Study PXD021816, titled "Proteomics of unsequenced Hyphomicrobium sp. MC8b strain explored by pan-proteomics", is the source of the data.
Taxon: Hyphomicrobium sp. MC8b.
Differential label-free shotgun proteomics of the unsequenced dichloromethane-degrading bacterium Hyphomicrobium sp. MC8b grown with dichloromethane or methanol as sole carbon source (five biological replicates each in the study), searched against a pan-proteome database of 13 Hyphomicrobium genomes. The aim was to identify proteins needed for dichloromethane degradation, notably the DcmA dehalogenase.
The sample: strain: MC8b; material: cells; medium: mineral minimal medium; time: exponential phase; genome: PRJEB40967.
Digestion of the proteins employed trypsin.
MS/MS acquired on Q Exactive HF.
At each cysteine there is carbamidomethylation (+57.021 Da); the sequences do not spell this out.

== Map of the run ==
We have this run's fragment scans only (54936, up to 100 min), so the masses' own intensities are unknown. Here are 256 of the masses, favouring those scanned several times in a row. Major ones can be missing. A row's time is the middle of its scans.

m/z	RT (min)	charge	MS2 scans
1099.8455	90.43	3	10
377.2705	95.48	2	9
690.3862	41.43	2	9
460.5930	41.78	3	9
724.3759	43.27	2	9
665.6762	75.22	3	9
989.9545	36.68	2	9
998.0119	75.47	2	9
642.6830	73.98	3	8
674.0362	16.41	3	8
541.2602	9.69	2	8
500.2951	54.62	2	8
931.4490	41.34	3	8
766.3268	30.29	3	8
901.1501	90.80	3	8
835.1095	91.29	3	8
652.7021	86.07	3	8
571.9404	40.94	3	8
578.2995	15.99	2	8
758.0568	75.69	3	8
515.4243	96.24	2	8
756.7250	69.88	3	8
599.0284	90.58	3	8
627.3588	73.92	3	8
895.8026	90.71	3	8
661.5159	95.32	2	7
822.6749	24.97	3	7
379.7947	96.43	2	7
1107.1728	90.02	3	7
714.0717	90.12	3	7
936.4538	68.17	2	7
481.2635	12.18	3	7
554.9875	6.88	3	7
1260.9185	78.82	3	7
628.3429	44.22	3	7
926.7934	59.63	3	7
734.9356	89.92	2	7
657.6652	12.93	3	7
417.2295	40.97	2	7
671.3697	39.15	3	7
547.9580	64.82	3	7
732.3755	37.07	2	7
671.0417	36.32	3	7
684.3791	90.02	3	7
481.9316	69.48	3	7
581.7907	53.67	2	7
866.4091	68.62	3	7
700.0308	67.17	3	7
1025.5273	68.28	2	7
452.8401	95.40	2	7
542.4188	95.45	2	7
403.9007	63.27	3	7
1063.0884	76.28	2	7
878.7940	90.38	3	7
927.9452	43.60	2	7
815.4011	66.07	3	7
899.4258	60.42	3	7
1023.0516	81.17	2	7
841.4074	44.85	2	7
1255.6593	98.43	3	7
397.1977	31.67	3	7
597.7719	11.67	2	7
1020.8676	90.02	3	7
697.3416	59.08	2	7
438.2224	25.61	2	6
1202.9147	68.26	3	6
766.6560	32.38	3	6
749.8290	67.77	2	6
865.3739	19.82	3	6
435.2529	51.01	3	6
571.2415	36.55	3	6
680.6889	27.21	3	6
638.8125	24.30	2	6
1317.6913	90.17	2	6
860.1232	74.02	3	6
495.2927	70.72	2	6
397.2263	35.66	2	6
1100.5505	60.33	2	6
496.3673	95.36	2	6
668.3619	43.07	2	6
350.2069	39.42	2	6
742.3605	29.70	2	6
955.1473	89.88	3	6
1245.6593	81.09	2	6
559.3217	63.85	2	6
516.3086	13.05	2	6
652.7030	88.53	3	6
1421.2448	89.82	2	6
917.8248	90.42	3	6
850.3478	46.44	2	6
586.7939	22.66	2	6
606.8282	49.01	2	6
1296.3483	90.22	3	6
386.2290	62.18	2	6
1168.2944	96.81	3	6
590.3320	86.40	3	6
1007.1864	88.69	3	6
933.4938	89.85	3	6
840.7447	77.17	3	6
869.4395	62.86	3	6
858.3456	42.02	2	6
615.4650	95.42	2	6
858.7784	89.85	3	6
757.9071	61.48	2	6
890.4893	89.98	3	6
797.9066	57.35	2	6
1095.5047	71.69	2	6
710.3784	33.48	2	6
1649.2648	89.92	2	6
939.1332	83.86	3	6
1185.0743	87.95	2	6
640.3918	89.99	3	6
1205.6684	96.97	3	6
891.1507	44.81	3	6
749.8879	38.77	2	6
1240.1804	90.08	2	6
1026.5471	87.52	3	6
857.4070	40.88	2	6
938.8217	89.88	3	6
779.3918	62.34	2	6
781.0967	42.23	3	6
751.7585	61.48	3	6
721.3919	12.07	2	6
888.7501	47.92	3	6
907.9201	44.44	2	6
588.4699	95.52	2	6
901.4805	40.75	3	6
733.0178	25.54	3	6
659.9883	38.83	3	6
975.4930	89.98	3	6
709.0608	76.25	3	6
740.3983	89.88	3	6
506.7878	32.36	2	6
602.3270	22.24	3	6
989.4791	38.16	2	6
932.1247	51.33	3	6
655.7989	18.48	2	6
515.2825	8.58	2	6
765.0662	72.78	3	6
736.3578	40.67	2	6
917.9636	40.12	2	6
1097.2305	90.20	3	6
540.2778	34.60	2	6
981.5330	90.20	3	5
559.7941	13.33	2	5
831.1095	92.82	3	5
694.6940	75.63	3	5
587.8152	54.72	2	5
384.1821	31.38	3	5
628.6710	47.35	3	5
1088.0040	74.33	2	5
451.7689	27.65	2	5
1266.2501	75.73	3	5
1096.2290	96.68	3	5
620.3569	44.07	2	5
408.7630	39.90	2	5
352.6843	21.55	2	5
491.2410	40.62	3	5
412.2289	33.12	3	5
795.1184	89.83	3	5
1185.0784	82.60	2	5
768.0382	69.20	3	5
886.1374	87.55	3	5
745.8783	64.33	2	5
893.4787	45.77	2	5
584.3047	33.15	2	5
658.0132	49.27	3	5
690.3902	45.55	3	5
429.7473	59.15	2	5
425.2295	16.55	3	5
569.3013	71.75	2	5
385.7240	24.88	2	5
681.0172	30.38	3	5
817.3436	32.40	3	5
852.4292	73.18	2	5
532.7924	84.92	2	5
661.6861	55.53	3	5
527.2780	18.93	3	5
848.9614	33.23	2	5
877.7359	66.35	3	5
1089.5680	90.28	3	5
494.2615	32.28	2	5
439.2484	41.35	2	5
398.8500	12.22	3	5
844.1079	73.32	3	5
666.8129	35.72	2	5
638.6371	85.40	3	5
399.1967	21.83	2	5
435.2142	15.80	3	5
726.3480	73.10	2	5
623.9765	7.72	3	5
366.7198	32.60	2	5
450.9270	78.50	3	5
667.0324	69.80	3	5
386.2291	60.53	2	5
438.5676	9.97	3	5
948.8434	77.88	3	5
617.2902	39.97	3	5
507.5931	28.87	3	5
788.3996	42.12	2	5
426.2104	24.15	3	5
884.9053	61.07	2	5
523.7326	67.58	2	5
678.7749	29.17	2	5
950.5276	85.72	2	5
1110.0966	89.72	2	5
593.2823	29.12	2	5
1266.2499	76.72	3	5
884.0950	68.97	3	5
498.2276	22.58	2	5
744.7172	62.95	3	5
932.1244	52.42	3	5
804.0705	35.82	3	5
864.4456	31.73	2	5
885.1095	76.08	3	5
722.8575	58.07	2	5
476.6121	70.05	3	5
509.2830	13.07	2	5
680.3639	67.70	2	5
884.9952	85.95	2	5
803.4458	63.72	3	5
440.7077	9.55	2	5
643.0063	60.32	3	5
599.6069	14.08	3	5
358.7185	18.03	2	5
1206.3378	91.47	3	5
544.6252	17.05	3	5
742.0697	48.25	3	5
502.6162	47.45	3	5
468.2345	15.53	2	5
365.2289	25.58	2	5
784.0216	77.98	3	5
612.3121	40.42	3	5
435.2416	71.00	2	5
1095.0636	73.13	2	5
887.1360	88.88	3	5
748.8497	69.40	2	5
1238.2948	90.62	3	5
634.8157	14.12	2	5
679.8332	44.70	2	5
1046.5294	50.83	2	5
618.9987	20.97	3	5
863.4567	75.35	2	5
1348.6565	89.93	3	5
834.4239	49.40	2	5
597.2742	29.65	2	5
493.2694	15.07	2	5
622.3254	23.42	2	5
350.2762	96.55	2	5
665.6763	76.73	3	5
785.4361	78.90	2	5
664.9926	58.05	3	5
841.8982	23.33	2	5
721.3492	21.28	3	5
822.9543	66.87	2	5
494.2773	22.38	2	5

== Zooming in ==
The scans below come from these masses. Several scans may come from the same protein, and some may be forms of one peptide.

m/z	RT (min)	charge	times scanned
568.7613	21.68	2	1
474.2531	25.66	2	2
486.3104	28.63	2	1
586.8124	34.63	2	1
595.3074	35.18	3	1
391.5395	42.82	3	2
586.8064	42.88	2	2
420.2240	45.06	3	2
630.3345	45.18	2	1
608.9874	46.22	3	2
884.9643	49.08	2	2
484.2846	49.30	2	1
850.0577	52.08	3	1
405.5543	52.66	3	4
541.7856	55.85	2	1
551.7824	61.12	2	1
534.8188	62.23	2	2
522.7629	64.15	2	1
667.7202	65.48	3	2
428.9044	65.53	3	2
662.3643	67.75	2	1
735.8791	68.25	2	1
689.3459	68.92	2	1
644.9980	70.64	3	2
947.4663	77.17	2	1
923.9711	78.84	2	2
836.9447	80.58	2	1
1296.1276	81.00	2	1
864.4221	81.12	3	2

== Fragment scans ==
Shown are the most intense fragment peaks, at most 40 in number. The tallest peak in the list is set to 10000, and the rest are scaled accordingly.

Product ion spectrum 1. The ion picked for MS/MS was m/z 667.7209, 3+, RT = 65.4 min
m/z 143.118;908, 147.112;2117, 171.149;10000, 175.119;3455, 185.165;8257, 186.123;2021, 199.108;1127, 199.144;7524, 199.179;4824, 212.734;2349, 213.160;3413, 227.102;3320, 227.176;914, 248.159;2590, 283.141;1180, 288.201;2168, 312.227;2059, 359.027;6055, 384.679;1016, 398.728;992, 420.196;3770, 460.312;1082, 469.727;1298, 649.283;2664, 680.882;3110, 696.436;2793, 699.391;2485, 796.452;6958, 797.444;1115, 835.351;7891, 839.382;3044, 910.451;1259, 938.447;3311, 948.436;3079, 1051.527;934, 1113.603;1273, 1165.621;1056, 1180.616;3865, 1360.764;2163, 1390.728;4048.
Peak labels:
147.112	y1
248.159	y2
460.312	y4
696.436	y6
1360.764	y11
680.882	y11^2+
199.144	b2
312.227	b3
171.149	a2
Best candidate: VVLISEPEYFKHVLVTK (prob. 90%)

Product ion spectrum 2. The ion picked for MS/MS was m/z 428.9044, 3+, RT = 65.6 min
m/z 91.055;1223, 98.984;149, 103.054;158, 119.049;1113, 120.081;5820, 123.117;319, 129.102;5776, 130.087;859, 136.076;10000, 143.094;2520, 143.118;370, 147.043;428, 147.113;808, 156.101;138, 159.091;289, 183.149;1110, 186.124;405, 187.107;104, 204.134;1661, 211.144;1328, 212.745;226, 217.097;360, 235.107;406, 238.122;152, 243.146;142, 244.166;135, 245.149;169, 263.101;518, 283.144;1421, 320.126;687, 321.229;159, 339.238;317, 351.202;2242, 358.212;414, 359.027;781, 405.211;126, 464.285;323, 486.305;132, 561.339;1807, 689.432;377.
Peak labels:
147.113	y1
204.134	y2
351.202	y3
464.285	y4
561.339	y5
689.432	y6
129.102	y1-H2O
130.087	y1-NH3
186.124	y2-H2O
187.107	y2-NH3
283.144	a2
183.149	int(PI-CO)
211.144	int(PI)
235.107	int(FD-CO)
263.101	int(FD)
320.126	int(FDG)
339.238	int(LKP)
358.212	int(PIF)
486.305	int(KPIF)
120.081	immonium F
136.076	immonium Y
Best candidate: YFDGLKPIFGK (prob. 98%)

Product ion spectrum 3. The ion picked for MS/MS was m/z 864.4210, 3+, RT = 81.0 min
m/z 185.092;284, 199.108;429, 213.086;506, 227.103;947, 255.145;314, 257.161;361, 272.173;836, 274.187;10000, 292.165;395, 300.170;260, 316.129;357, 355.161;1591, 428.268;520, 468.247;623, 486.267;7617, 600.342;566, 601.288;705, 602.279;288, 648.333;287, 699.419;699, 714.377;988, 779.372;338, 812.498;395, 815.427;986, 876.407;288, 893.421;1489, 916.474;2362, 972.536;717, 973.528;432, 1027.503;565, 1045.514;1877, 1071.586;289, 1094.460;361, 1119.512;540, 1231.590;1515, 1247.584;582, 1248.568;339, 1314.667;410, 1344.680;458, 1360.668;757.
Peak labels:
274.187	y2
486.267	y4
601.288	y5
714.377	y6
815.427	y7
916.474	y8
1045.514	y9
1231.590	y10
1344.680	y11
292.165	b2
648.333	b6
779.372	b7
893.421	b8
1119.512	b10
1247.584	b11
1360.668	b12
257.161	y2-NH3
1027.503	y9-H2O
185.092	int(DP-CO)
199.108	int(PE-CO)
213.086	int(DP)
227.103	int(PE)
300.170	int(LW)
316.129	int(WE)
355.161	int(PEQ)
468.247	int(PEQL)
Best candidate: YKGLGEMNPEQLWETTLDPDVR (prob. 99%)

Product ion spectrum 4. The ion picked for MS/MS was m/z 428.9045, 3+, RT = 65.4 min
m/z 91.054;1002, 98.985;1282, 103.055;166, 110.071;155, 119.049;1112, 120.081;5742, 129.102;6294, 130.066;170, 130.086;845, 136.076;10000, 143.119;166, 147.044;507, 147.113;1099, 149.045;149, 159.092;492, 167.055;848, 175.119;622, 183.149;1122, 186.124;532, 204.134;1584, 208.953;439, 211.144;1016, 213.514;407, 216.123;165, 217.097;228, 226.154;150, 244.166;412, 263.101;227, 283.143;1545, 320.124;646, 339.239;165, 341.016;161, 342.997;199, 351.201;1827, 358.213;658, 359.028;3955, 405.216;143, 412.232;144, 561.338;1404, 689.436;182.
Same precursor as scan 2 and at about the same time. The peaks in common include that scan's y1, y2, y3, y5 and y6.
Peak labels:
147.113	y1
204.134	y2
351.201	y3
561.338	y5
689.436	y6
129.102	y1-H2O
130.086	y1-NH3
186.124	y2-H2O
283.143	a2
183.149	int(PI-CO)
211.144	int(PI)
226.154	int(KP)
263.101	int(FD)
320.124	int(FDG)
339.239	int(LKP)
358.213	int(PIF)
120.081	immonium F
136.076	immonium Y
Best candidate: YFDGLKPIFGK (prob. 90%)

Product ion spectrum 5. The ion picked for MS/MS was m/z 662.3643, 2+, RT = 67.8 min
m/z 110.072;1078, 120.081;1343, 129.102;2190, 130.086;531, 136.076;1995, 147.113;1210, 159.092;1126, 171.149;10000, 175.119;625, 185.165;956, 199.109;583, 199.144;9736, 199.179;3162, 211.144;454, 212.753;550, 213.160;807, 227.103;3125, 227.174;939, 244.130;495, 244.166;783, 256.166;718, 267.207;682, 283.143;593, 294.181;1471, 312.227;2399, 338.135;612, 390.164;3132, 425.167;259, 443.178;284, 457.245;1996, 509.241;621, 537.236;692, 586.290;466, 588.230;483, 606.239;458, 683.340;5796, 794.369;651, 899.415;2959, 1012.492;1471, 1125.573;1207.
Compared with scan 1, this peptide measures about 677.43 Da lighter. Recurring here: that scan's b2, b3 and y1. Shifted by that mass: that scan's y11 to 683.340 (y5 here).
Peak labels:
147.113	y1
294.181	y2
457.245	y3
586.290	y4
683.340	y5
899.415	y7
1012.492	y8
1125.573	y9
199.144	b2
312.227	b3
129.102	y1-H2O
130.086	y1-NH3
794.369	y6-H2O
171.149	a2
185.165	int(VL-CO)
199.109	int(EP-CO)
199.179	int(LI-CO)
213.160	int(VL)
227.103	int(EP)
227.174	int(LI)
390.164	int(PEY)
443.178	int(SEPE)
537.236	int(PEYF)
120.081	immonium F
136.076	immonium Y
Best candidate: VVLISEPEYFK (prob. 99%)

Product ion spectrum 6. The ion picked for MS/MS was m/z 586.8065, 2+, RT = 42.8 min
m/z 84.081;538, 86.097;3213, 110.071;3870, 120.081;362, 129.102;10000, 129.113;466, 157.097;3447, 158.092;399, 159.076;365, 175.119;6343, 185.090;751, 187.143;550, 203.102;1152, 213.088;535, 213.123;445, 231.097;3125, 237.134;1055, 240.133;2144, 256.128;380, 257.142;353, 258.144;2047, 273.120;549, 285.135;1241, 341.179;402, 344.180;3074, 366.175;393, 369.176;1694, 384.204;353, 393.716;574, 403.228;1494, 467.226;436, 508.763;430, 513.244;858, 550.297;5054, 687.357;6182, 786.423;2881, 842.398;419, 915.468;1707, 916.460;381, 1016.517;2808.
Peak labels:
175.119	y1
403.228	y3
550.297	y4
687.357	y5
344.180	y5^2+
786.423	y6
393.716	y6^2+
915.468	y7
1016.517	y8
508.763	y8^2+
157.097	b2
258.144	b3
158.092	y1-NH3
273.120	y2-NH3
240.133	b3-H2O
369.176	b4-H2O
129.102	a2
203.102	int(TE-CO)
213.088	int(TE-H2O)
231.097	int(TE)
237.134	int(VH)
257.142	int(HF-CO)
285.135	int(HF)
366.175	int(EVH)
384.204	int(VHF)
467.226	int(TEVH)
513.244	int(EVHF)
86.097	immonium L/I
110.071	immonium H
120.081	immonium F
129.113	immonium R
Best candidate: GVTEVHFLDR (prob. 99%)

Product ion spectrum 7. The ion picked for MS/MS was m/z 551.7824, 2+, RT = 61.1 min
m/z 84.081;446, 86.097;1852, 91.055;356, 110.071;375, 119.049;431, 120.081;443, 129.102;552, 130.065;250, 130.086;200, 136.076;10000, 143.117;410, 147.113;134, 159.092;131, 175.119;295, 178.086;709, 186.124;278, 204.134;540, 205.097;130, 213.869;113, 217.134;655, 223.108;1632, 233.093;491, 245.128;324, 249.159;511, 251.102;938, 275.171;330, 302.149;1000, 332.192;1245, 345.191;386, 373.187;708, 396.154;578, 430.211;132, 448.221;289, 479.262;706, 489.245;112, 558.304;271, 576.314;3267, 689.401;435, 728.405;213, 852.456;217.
Peak labels:
147.113	y1
204.134	y2
275.171	y3
332.192	y4
479.262	y5
576.314	y6
689.401	y7
852.456	y8
251.102	b2
129.102	y1-H2O
130.086	y1-NH3
186.124	y2-H2O
233.093	b2-H2O
396.154	b3-H2O
223.108	a2
205.097	int(FG)
217.134	int(PF-CO)
245.128	int(PF)
302.149	int(PFG)
373.187	int(PFGA)
430.211	int(PFGAG)
84.081	immonium K-NH3
86.097	immonium L/I
120.081	immonium F
136.076	immonium Y
Best candidate: YSYIPFGAGK (prob. 99%)

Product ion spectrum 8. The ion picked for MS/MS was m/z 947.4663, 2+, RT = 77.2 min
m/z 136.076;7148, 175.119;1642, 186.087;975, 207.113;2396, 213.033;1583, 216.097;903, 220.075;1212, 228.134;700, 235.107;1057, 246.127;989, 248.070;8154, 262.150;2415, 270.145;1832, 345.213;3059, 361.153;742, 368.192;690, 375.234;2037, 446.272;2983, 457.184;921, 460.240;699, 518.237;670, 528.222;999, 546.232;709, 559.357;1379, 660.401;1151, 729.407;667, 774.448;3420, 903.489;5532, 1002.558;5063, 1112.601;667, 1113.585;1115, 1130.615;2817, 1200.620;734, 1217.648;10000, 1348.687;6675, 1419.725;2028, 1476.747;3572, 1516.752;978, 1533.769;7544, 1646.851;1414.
Peak labels:
175.119	y1
262.150	y2
375.234	y3
446.272	y4
559.357	y5
660.401	y6
774.448	y7
903.489	y8
1002.558	y9
1130.615	y10
1217.648	y11
1348.687	y12
1419.725	y13
1476.747	y14
1533.769	y15
1646.851	y16
248.070	b2
361.153	b3
546.232	b6
1112.601	y10-H2O
1113.585	y10-NH3
1200.620	y11-NH3
1516.752	y15-NH3
457.184	b5-H2O
528.222	b6-H2O
220.075	a2
518.237	a6
186.087	int(GGA)
216.097	int(SQ)
228.134	int(QV)
Best candidate: SCIGGAMSQVENTLALSR (prob. 99%)

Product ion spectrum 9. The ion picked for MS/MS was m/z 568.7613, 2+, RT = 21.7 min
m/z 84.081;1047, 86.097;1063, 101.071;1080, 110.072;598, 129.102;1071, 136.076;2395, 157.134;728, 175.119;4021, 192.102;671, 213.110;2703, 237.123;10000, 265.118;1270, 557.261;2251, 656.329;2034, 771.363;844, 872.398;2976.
Peak labels:
175.119	y1
557.261	y4
656.329	y5
771.363	y6
872.398	y7
265.118	b2
237.123	a2
110.072	immonium H
136.076	immonium Y
Best candidate: TYTDVMNHR (prob. 99%)

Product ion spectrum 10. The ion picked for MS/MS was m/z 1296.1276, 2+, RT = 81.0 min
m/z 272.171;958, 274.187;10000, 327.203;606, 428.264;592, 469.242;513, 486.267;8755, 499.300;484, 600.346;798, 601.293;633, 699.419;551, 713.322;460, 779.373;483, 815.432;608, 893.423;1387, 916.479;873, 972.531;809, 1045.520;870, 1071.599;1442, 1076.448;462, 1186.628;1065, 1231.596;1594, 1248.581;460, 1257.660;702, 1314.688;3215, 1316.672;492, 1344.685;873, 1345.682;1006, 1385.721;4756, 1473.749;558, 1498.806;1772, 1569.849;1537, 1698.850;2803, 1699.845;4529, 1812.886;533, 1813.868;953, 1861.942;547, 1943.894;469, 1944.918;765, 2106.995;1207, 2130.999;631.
The same neutral mass as scan 3, in a different charge state and at about the same time. Recurring here: that scan's y2, y4, y5, y7, y8, y9, y10 and y11.
Peak labels:
274.187	y2
486.267	y4
601.293	y5
815.432	y7
916.479	y8
1045.520	y9
1231.596	y10
1344.685	y11
1698.850	y14
1812.886	y15
1943.894	y16
779.373	b7
893.423	b8
469.242	y4-NH3
1345.682	y11 isotope
1699.845	y14 isotope
Best candidate: YKGLGEMNPEQLWETTLDPDVR (prob. 99%)

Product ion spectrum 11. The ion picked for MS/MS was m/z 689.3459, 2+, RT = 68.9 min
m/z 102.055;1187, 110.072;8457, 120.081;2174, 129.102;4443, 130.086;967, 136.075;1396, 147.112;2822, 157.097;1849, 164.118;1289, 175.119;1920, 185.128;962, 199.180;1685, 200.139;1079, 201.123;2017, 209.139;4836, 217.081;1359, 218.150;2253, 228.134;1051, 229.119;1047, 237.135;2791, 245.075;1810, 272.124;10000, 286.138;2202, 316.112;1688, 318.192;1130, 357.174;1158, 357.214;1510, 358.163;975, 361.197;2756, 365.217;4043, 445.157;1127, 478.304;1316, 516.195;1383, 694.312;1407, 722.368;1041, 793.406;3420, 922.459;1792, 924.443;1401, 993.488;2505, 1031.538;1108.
Peak labels:
147.112	y1
218.150	y2
365.217	y3
478.304	y4
722.368	y6
793.406	y7
922.459	y8
993.488	y9
157.097	b2
272.124	b3
130.086	y1-NH3
200.139	y2-H2O
201.123	y2-NH3
129.102	a2
185.128	int(LA)
217.081	int(DE-CO)
229.119	int(DL)
245.075	int(DE)
286.138	int(GDL)
316.112	int(EAD)
357.174	int(GDLA)
358.163	int(DEI)
445.157	int(EADE)
102.055	immonium E
120.081	immonium F
Best candidate: VGDLAEADEIFAK (prob. 99%)

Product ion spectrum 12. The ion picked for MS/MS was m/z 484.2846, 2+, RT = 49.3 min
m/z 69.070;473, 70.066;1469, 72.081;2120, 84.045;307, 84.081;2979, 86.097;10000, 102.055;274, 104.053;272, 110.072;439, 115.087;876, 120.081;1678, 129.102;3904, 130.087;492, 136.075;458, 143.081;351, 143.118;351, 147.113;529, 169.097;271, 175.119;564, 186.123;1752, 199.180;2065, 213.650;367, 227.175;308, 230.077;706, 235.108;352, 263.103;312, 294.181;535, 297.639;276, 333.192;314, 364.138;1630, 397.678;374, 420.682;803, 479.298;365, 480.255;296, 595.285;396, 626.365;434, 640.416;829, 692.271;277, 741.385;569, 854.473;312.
Peak labels:
147.113	y1
294.181	y2
479.298	y4
626.365	y5
741.385	y6
854.473	y7
227.175	b2
129.102	y1-H2O
130.087	y1-NH3
199.180	a2
186.123	int(GK)
235.108	int(DF-CO)
263.103	int(DF)
333.192	int(FGK)
84.081	immonium K-NH3
86.097	immonium L/I
120.081	immonium F
Best candidate: ILDFGKFK (prob. 99%)

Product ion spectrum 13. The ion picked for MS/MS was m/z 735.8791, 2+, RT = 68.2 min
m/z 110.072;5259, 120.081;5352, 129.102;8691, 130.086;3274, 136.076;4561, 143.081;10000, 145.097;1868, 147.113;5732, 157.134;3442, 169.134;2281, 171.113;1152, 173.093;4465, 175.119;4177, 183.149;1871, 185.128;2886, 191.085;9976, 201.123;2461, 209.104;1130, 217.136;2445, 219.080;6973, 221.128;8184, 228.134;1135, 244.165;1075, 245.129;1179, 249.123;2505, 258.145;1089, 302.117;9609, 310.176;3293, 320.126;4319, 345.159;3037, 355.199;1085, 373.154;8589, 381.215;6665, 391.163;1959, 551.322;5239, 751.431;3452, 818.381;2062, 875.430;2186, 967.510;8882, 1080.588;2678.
Peak labels:
147.113	y1
310.176	y2
381.215	y3
551.322	y5
751.431	y7
967.510	y9
1080.588	y10
219.080	b2
320.126	b3
391.163	b4
129.102	y1-H2O
130.086	y1-NH3
302.117	b3-H2O
373.154	b4-H2O
191.085	a2
145.097	int(TA-CO)
157.134	int(AI-CO)
171.113	int(LG)
173.093	int(TA)
185.128	int(AI)
201.123	int(IS)
258.145	int(SLG)
136.076	immonium Y
Best candidate: SMTAISESLGIAYK (prob. 99%)

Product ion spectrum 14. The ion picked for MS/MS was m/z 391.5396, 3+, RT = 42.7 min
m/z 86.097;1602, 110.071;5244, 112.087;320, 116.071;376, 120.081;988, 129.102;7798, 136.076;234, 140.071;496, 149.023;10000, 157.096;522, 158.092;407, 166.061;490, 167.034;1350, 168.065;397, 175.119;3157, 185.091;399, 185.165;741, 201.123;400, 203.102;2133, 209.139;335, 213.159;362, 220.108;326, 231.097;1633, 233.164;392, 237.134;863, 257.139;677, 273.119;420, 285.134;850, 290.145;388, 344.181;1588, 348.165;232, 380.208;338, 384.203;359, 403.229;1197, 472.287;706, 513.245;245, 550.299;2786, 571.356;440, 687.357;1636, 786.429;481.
Same neutral mass as scan 6, at another charge and at about the same time. Shared peaks include scan 6's b2, y1, y3, y4, y5, y5^2+ and y6.
Peak labels:
175.119	y1
290.145	y2
403.229	y3
550.299	y4
687.357	y5
344.181	y5^2+
786.429	y6
157.096	b2
158.092	y1-NH3
273.119	y2-NH3
129.102	a2
201.123	int(VT)
203.102	int(TE-CO)
209.139	int(VH-CO)
231.097	int(TE)
237.134	int(VH)
257.139	int(HF-CO)
285.134	int(HF)
384.203	int(VHF)
513.245	int(EVHF)
86.097	immonium L/I
110.071	immonium H
112.087	immonium R-NH3
120.081	immonium F
Best candidate: GVTEVHFLDR (prob. 99%)

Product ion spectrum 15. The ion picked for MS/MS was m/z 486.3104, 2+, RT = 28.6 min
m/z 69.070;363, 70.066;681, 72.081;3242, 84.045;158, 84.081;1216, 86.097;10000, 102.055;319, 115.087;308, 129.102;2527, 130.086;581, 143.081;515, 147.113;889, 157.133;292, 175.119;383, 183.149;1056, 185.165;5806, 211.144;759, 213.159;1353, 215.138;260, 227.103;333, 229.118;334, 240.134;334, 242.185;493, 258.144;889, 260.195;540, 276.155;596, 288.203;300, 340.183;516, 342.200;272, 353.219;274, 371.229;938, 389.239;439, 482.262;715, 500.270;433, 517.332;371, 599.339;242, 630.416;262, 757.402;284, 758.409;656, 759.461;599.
Peak labels:
147.113	y1
260.195	y2
389.239	y3
517.332	y4
630.416	y5
759.461	y6
213.159	b2
342.200	b3
129.102	y1-H2O
130.086	y1-NH3
242.185	y2-H2O
371.229	y3-H2O
185.165	a2
229.118	int(VE)
240.134	int(KE-H2O)
258.144	int(KE)
500.270	int(ELKE)
72.081	immonium V
84.045	immonium E-H2O
84.081	immonium K-NH3
86.097	immonium L/I
102.055	immonium E
Best candidate: IVELKEIK (prob. 99%)

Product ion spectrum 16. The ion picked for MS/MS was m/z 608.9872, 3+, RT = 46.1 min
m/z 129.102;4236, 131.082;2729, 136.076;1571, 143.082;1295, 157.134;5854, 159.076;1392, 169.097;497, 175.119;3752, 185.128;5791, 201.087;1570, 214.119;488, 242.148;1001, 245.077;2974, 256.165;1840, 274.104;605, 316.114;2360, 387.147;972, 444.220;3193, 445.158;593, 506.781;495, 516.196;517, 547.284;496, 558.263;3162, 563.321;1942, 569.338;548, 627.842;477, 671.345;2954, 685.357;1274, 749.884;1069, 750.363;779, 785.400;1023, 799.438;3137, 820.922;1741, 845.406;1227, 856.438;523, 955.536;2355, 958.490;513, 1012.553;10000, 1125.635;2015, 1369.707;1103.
Peak labels:
175.119	y1
444.220	y4
558.263	y5
671.345	y6
799.438	y7
955.536	y9
1012.553	y10
506.781	y10^2+
1125.635	y11
563.321	y11^2+
627.842	y12^2+
1369.707	y13
685.357	y13^2+
749.884	y14^2+
214.119	int(GGV)
245.077	int(ED)
Best candidate: VAVGEDEIGGVKINPGDR (prob. 99%)

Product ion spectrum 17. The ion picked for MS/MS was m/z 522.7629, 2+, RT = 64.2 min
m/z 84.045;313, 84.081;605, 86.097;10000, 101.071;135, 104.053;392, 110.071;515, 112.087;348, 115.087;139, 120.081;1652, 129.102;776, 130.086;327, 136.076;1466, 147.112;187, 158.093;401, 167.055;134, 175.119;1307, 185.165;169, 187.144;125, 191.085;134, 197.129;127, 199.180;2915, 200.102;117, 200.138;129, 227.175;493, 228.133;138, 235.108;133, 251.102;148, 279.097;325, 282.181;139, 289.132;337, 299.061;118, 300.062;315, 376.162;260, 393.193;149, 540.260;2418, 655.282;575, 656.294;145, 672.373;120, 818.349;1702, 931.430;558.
Peak labels:
175.119	y1
393.193	y3
540.260	y4
655.282	y5
818.349	y6
931.430	y7
227.175	b2
158.093	y1-NH3
289.132	y2-NH3
376.162	y3-NH3
199.180	a2
235.108	int(FS)
251.102	int(YD-CO)
279.097	int(YD)
86.097	immonium L/I
104.053	immonium M
112.087	immonium R-NH3
120.081	immonium F
136.076	immonium Y
Best candidate: ILYDFSMR (prob. 99%)

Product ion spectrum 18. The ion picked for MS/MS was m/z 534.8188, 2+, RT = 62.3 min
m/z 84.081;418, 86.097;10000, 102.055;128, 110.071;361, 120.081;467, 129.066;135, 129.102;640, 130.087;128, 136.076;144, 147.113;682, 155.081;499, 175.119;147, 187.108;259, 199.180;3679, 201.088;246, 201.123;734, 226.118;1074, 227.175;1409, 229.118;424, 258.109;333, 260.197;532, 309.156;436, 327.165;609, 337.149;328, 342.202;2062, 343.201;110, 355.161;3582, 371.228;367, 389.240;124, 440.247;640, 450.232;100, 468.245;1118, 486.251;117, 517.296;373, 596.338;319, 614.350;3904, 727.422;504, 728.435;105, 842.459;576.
Peak labels: none made
Best candidate: unknown

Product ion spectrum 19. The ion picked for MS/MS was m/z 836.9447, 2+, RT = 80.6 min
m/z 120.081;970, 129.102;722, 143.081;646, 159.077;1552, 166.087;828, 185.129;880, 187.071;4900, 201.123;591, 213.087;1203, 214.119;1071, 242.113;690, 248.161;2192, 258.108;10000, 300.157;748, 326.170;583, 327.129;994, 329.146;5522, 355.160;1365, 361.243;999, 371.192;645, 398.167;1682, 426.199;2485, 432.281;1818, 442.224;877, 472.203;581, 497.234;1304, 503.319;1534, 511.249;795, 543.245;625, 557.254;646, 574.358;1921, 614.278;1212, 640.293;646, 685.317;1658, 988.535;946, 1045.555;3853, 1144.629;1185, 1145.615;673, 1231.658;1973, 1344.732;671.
Peak labels: none made
Best candidate: unassigned

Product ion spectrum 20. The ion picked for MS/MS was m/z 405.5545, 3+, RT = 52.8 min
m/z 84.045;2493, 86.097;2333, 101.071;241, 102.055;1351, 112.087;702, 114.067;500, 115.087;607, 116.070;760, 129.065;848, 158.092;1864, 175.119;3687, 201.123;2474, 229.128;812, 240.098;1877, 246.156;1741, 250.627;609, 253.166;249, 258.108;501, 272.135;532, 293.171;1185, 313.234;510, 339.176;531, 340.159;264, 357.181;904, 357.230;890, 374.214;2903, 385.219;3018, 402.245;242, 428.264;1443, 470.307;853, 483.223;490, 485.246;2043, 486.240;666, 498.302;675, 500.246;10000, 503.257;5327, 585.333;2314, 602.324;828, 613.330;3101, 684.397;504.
Peak labels:
175.119	y1
246.156	y2
374.214	y3
503.257	y4
602.324	y5
385.219	b3
500.246	b4
250.627	b4^2+
613.330	b5
158.092	y1-NH3
229.128	y2-NH3
485.246	y4-H2O
483.223	b4-NH3
201.123	a2
585.333	a5
240.098	int(EQ-H2O)
258.108	int(EQ)
272.135	int(RD)
498.302	int(LRDI)
84.045	immonium E-H2O
86.097	immonium L/I
101.071	immonium Q
102.055	immonium E
112.087	immonium R-NH3
Best candidate: DLRDIVEQAR (prob. 99%)

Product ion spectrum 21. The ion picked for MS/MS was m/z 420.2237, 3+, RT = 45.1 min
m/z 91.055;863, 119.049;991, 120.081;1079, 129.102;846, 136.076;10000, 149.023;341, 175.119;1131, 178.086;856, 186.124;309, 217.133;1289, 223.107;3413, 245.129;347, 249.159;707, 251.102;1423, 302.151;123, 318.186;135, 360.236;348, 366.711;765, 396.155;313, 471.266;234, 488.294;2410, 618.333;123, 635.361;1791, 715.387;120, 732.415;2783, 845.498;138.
Against scan 7, this peptide measures about 156.10 Da heavier. The peaks in common include scan 7's b2. Moved by the same mass: scan 7's y2 to 360.236 (y3 here), y4 to 488.294 (y5 here), y5 to 635.361 (y6 here), y6 to 732.415 (y7 here), y7 to 845.498 (y8 here).
Peak labels:
175.119	y1
360.236	y3
488.294	y5
635.361	y6
318.186	y6^2+
732.415	y7
366.711	y7^2+
845.498	y8
251.102	b2
471.266	y5-NH3
618.333	y6-NH3
715.387	y7-NH3
396.155	b3-H2O
223.107	a2
186.124	int(GK)
217.133	int(PF-CO)
245.129	int(PF)
302.151	int(PFG)
120.081	immonium F
136.076	immonium Y
Best candidate: YSYIPFGAGKR (prob. 99%)

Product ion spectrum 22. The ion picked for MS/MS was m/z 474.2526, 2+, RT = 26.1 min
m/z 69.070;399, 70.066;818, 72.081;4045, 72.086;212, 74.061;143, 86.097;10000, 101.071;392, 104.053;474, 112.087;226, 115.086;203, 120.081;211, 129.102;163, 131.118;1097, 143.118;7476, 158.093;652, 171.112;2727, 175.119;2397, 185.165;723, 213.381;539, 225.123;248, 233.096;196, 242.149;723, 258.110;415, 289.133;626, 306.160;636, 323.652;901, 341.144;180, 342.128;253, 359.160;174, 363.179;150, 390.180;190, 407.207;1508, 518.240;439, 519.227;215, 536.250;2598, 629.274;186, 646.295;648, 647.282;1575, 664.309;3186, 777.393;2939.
Peak labels:
175.119	y1
306.160	y2
407.207	y3
536.250	y4
664.309	y5
777.393	y6
171.112	b2
158.093	y1-NH3
289.133	y2-NH3
390.180	y3-NH3
518.240	y4-H2O
519.227	y4-NH3
646.295	y5-H2O
647.282	y5-NH3
323.652	y5-H2O^2+
143.118	a2
233.096	int(TM)
242.149	int(IQ)
258.110	int(QE)
72.081	immonium V
74.061	immonium T
86.097	immonium L/I
101.071	immonium Q
104.053	immonium M
112.087	immonium R-NH3
Best candidate: AVIQETMR (prob. 99%)

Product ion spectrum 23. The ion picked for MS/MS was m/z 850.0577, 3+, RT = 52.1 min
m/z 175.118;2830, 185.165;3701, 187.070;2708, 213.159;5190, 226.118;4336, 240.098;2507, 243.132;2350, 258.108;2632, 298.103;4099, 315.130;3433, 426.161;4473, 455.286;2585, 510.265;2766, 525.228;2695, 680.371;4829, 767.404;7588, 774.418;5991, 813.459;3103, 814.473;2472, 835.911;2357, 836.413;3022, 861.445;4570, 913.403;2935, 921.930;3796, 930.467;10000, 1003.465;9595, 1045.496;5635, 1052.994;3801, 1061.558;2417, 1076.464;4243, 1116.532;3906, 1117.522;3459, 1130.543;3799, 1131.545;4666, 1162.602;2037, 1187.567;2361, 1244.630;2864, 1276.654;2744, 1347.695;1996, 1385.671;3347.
Peak labels:
175.118	y1
510.265	y4
680.371	y6
767.404	y7
930.467	y8
1045.496	y9
1116.532	y10
1187.567	y11
1385.671	y13
835.911	y15^2+
921.930	y17^2+
1003.465	y18^2+
1052.994	y19^2+
1117.522	y20^2+
187.070	b2
315.130	b3
298.103	b3-NH3
426.161	b4-H2O
525.228	b5-H2O
240.098	int(QE-H2O)
258.108	int(QE)
836.413	y15^2+ isotope
Best candidate: EGQEVYGDREPTAADYSGLAYTR (prob. 95%)

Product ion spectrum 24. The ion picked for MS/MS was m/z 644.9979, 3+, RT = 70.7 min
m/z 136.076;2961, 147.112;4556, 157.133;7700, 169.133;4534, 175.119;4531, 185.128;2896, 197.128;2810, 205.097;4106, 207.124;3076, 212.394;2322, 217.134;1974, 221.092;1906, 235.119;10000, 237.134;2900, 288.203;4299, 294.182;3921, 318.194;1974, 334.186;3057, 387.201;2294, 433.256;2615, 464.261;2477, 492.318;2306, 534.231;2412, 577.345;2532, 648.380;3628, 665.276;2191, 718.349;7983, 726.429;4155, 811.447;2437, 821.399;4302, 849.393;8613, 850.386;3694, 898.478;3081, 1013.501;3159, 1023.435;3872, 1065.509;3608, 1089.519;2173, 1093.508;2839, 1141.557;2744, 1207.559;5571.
Peak labels:
147.112	y1
294.182	y2
197.128	y3^2+
492.318	y4
726.429	y6
185.128	b2
718.349	b6
849.393	b7
1093.508	b9
1207.559	b10
157.133	a2
821.399	a7
334.186	int(PHV)
433.256	int(PHVV)
534.231	int(FDRD)
Best candidate: ALFDRDMPFNPHVVFK (prob. 99%)

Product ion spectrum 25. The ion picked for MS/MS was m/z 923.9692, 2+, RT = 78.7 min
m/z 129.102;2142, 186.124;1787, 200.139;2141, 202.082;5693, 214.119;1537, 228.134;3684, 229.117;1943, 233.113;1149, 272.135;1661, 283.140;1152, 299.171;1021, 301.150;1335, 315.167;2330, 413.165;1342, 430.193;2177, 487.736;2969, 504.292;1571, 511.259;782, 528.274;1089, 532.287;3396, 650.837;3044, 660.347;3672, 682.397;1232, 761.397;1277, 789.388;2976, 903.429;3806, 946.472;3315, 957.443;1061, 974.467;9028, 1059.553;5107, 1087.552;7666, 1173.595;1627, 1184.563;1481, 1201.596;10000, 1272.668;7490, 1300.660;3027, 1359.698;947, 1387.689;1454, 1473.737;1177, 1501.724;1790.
Peak labels:
233.113	y2
272.135	b2
532.287	b4
660.347	b5
789.388	b6
903.429	b7
974.467	b8
487.736	b8^2+
1087.552	b9
1201.596	b10
1300.660	b11
650.837	b11^2+
1387.689	b12
1501.724	b13
957.443	b8-NH3
1184.563	b10-NH3
504.292	a4
761.397	a6
946.472	a8
1059.553	a9
1173.595	a10
1272.668	a11
1359.698	a12
1473.737	a13
186.124	int(NV-CO)
200.139	int(LN-CO)
202.082	int(SN)
214.119	int(NV)
228.134	int(LN)
229.117	int(LD)
283.140	int(NVS-H2O)
299.171	int(NAL)
301.150	int(NVS)
315.167	int(SNL)
430.193	int(SNLD)
Best candidate: RDFIQENALNVSNLDV (prob. 99%)

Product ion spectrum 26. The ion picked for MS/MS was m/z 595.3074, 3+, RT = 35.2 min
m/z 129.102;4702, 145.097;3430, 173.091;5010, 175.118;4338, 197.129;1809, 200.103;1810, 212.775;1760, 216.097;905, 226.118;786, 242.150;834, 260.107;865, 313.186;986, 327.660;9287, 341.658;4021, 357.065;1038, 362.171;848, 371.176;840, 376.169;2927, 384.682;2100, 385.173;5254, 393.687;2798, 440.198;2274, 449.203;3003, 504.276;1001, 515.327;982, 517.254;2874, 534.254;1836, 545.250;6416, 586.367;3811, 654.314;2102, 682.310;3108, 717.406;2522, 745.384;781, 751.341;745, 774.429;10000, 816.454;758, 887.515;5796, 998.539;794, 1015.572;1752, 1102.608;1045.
Peak labels:
175.118	y1
515.327	y4
586.367	y5
717.406	y6
774.429	y7
887.515	y8
1015.572	y9
1102.608	y10
545.250	b5
682.310	b6
341.658	b6^2+
385.173	b7^2+
449.203	b8^2+
534.254	b10^2+
998.539	y9-NH3
376.169	b7-H2O^2+
440.198	b8-H2O^2+
517.254	a5
654.314	a6
216.097	int(SQ)
242.150	int(QL)
260.107	int(GMA)
Best candidate: GREMAHSQLGMAVLQR (prob. 99%)

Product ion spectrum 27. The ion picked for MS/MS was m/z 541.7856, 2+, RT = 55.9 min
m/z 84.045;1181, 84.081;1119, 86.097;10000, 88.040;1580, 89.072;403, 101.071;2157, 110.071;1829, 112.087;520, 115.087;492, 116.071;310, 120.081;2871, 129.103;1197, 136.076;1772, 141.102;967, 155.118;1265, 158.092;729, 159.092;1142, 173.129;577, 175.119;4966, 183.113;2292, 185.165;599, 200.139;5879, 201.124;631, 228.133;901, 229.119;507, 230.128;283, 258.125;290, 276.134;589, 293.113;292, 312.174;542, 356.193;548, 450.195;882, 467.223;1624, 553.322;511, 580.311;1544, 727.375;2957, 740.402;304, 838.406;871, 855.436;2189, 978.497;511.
Peak labels:
175.119	y1
467.223	y3
580.311	y4
727.375	y5
855.436	y6
228.133	b2
356.193	b3
158.092	y1-NH3
450.195	y3-NH3
838.406	y6-NH3
200.139	a2
276.134	int(QF)
293.113	int(YE)
84.045	immonium E-H2O
86.097	immonium L/I
101.071	immonium Q
112.087	immonium R-NH3
120.081	immonium F
136.076	immonium Y
Best candidate: NLQFIYER (prob. 99%)

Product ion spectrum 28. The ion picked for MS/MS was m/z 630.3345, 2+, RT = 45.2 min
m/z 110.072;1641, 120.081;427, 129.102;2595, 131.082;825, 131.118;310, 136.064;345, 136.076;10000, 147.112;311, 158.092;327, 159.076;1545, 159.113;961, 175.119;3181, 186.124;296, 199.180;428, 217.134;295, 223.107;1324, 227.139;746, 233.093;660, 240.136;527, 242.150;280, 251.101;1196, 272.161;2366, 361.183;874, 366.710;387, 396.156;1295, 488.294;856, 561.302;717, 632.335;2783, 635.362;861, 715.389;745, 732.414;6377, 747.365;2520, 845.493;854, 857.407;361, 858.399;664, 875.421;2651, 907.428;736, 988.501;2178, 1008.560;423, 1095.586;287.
Peak labels:
175.119	y1
488.294	y5
635.362	y6
732.414	y7
366.710	y7^2+
845.493	y8
1008.560	y9
1095.586	y10
251.101	b2
158.092	y1-NH3
715.389	y7-NH3
233.093	b2-H2O
396.156	b3-H2O
223.107	a2
186.124	int(GK)
120.081	immonium F
136.076	immonium Y
Best candidate: YSYIPFGAGKR with an M+1 precursor (prob. 99%)

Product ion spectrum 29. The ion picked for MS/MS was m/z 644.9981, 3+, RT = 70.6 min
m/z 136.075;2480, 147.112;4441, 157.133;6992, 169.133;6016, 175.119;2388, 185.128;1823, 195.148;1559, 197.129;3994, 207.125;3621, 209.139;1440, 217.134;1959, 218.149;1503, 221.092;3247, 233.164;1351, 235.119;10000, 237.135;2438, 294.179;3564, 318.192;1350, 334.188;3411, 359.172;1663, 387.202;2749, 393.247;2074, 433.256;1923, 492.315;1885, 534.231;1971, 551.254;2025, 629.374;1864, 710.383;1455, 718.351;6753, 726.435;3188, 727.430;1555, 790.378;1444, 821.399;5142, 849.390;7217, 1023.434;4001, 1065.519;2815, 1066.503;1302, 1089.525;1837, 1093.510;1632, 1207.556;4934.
Same precursor as scan 24 and at about the same time. Recurring here: that scan's b7, b9, b10, y1, y2, y3^2+, y4 and y6.
Peak labels:
147.112	y1
294.179	y2
393.247	y3
197.129	y3^2+
492.315	y4
629.374	y5
726.435	y6
185.128	b2
718.351	b6
849.390	b7
1093.510	b9
1207.556	b10
157.133	a2
821.399	a7
1065.519	a9
207.125	int(PH-CO)
209.139	int(HV-CO)
235.119	int(PH)
237.135	int(HV)
334.188	int(PHV)
359.172	int(PFN)
433.256	int(PHVV)
534.231	int(FDRD)
Best candidate: ALFDRDMPFNPHVVFK (prob. 99%)

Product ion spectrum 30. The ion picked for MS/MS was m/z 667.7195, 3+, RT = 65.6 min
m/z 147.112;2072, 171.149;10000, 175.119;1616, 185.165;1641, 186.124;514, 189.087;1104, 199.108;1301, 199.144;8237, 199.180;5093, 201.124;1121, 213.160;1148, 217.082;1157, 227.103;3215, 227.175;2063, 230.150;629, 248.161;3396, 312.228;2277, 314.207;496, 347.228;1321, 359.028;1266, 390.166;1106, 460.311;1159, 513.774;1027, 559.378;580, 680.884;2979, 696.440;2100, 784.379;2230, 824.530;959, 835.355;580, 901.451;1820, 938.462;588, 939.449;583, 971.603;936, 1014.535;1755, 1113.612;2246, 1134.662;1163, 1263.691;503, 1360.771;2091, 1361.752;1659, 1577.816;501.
Same precursor as scan 1 and at about the same time. The peaks in common include that scan's b2, b3, y1, y2, y4, y6, y11 and y11^2+.
Peak labels:
147.112	y1
248.161	y2
347.228	y3
460.311	y4
559.378	y5
696.440	y6
824.530	y7
971.603	y8
1134.662	y9
1263.691	y10
1360.771	y11
680.884	y11^2+
199.144	b2
312.228	b3
230.150	y2-H2O
171.149	a2
185.165	int(VL-CO)
189.087	int(SE-CO)
199.108	int(EP-CO)
199.180	int(LI-CO)
201.124	int(IS)
213.160	int(VL)
217.082	int(SE)
227.103	int(EP)
227.175	int(LI)
314.207	int(LIS)
390.166	int(PEY)
Best candidate: VVLISEPEYFKHVLVTK (prob. 99%)

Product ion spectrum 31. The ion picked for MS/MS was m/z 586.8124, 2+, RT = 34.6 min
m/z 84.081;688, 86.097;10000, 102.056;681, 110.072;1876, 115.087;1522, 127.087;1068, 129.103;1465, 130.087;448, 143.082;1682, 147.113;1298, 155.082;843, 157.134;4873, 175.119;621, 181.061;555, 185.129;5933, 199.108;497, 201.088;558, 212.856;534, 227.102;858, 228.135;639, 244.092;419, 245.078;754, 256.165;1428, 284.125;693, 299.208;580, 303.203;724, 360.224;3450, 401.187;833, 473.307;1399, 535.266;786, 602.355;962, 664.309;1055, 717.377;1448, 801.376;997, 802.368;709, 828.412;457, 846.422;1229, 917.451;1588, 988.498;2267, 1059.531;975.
Relative to scan 16, the neutral mass is about 652.33 Da lighter. Shifted by that mass: that scan's y7 to 147.113 (y1 here), y9 to 303.203 (y3 here), y10 to 360.224 (y4 here), y11 to 473.307 (y5 here), y13 to 717.377 (y7 here).
Peak labels:
147.113	y1
303.203	y3
360.224	y4
473.307	y5
602.355	y6
717.377	y7
846.422	y8
129.103	y1-H2O
130.087	y1-NH3
828.412	y8-H2O
228.135	int(AVG)
84.081	immonium K-NH3
86.097	immonium L/I
102.056	immonium E
Best candidate: VAVGEDEIGGVK (prob. 90%) / VAGVEDEIGGVK (prob. 5%)
Two adjacent residues could be the other way round.

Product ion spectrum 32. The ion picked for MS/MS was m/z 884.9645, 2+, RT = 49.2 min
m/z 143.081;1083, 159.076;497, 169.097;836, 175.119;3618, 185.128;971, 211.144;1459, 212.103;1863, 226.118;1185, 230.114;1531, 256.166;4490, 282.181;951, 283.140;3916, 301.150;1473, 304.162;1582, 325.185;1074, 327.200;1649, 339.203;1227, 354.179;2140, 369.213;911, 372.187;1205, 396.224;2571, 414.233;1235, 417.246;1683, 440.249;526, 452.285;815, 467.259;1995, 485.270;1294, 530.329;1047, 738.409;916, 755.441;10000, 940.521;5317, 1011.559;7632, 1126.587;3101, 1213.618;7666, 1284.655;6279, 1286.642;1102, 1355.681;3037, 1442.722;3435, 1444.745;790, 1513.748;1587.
Peak labels: none made
Best candidate: unidentified

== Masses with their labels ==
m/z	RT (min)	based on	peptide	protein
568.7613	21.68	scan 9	TYTDVMNHR	Cytochrome P450 (N0B876)
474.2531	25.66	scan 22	AVIQETMR	Cytochrome P450 (N0B876)
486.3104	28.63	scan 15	IVELKEIK	infC
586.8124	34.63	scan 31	VAVGEDEIGGVK	Cytochrome P450 (N0B876)
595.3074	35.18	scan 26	GREMAHSQLGMAVLQR	infC
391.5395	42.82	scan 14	GVTEVHFLDR	gyrB
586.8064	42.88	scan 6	GVTEVHFLDR	gyrB
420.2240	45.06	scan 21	YSYIPFGAGKR	a variant or close relative of Cytochrome P450 (N0B876)
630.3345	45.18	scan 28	YSYIPFGAGKR with an M+1 precursor	a variant or close relative of Cytochrome P450 (N0B876)
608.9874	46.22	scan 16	VAVGEDEIGGVKINPGDR	Cytochrome P450 (N0B876)
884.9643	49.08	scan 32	not assigned	-
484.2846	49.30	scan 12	ILDFGKFK	infC
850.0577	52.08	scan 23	EGQEVYGDREPTAADYSGLAYTR	Cytochrome P450 (N0B876)
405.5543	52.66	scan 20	DLRDIVEQAR	gyrB
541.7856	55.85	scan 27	NLQFIYER	Permuted papain-like amidase enzyme, YaeF/YiiX, C92 family (A0A1I7MWS5)
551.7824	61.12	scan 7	YSYIPFGAGK	a variant or close relative of Cytochrome P450 (N0B876)
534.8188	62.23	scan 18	not assigned	-
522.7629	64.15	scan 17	ILYDFSMR	Permuted papain-like amidase enzyme, YaeF/YiiX, C92 family (A0A1I7MWS5)
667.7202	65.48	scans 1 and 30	VVLISEPEYFKHVLVTK	Cytochrome P450 (N0B876)
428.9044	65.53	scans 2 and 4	YFDGLKPIFGK	a variant or close relative of Cytochrome P450 (N0B876)
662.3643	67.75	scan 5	VVLISEPEYFK	Cytochrome P450 (N0B876)
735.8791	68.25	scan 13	SMTAISESLGIAYK	-
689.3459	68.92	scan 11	VGDLAEADEIFAK	gyrB
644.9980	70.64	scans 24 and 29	ALFDRDMPFNPHVVFK	Cytochrome P450 (N0B876)
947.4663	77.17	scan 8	SCIGGAMSQVENTLALSR	Cytochrome P450 (N0B876)
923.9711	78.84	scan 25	RDFIQENALNVSNLDV	gyrB
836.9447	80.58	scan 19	not assigned	-
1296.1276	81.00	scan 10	YKGLGEMNPEQLWETTLDPDVR	gyrB
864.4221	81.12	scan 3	YKGLGEMNPEQLWETTLDPDVR	gyrB

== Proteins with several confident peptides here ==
- Scans 1, 2, 4, 5, 7, 8, 9, 16, 21, 22, 23, 24, 28, 29, 30 and 31: 12 peptides of Cytochrome P450 (HYPDE_37808, N0B876, Hyphomicrobium denitrificans) or of its close relatives.
- Scans 3, 6, 10, 11, 14, 20 and 25: 5 peptides of DNA gyrase subunit B (gyrB, N0AYI5, Hyphomicrobium denitrificans). These scans cover residues 595-604, 681-690, 750-771, 778-790 and 800-815 of its 815 residues.
- Scans 12, 15 and 26: 3 peptides of Translation initiation factor IF-3 (infC, A0A1I7MU86, Hyphomicrobium facile). These scans cover residues 67-74, 90-97 and 132-147 of its 176 residues.
- Scans 17 and 27: 2 peptides of Permuted papain-like amidase enzyme, YaeF/YiiX, C92 family (SAMN04488557_0616, A0A1I7MWS5, Hyphomicrobium facile). These scans cover residues 34-41 and 252-259 of its 462 residues.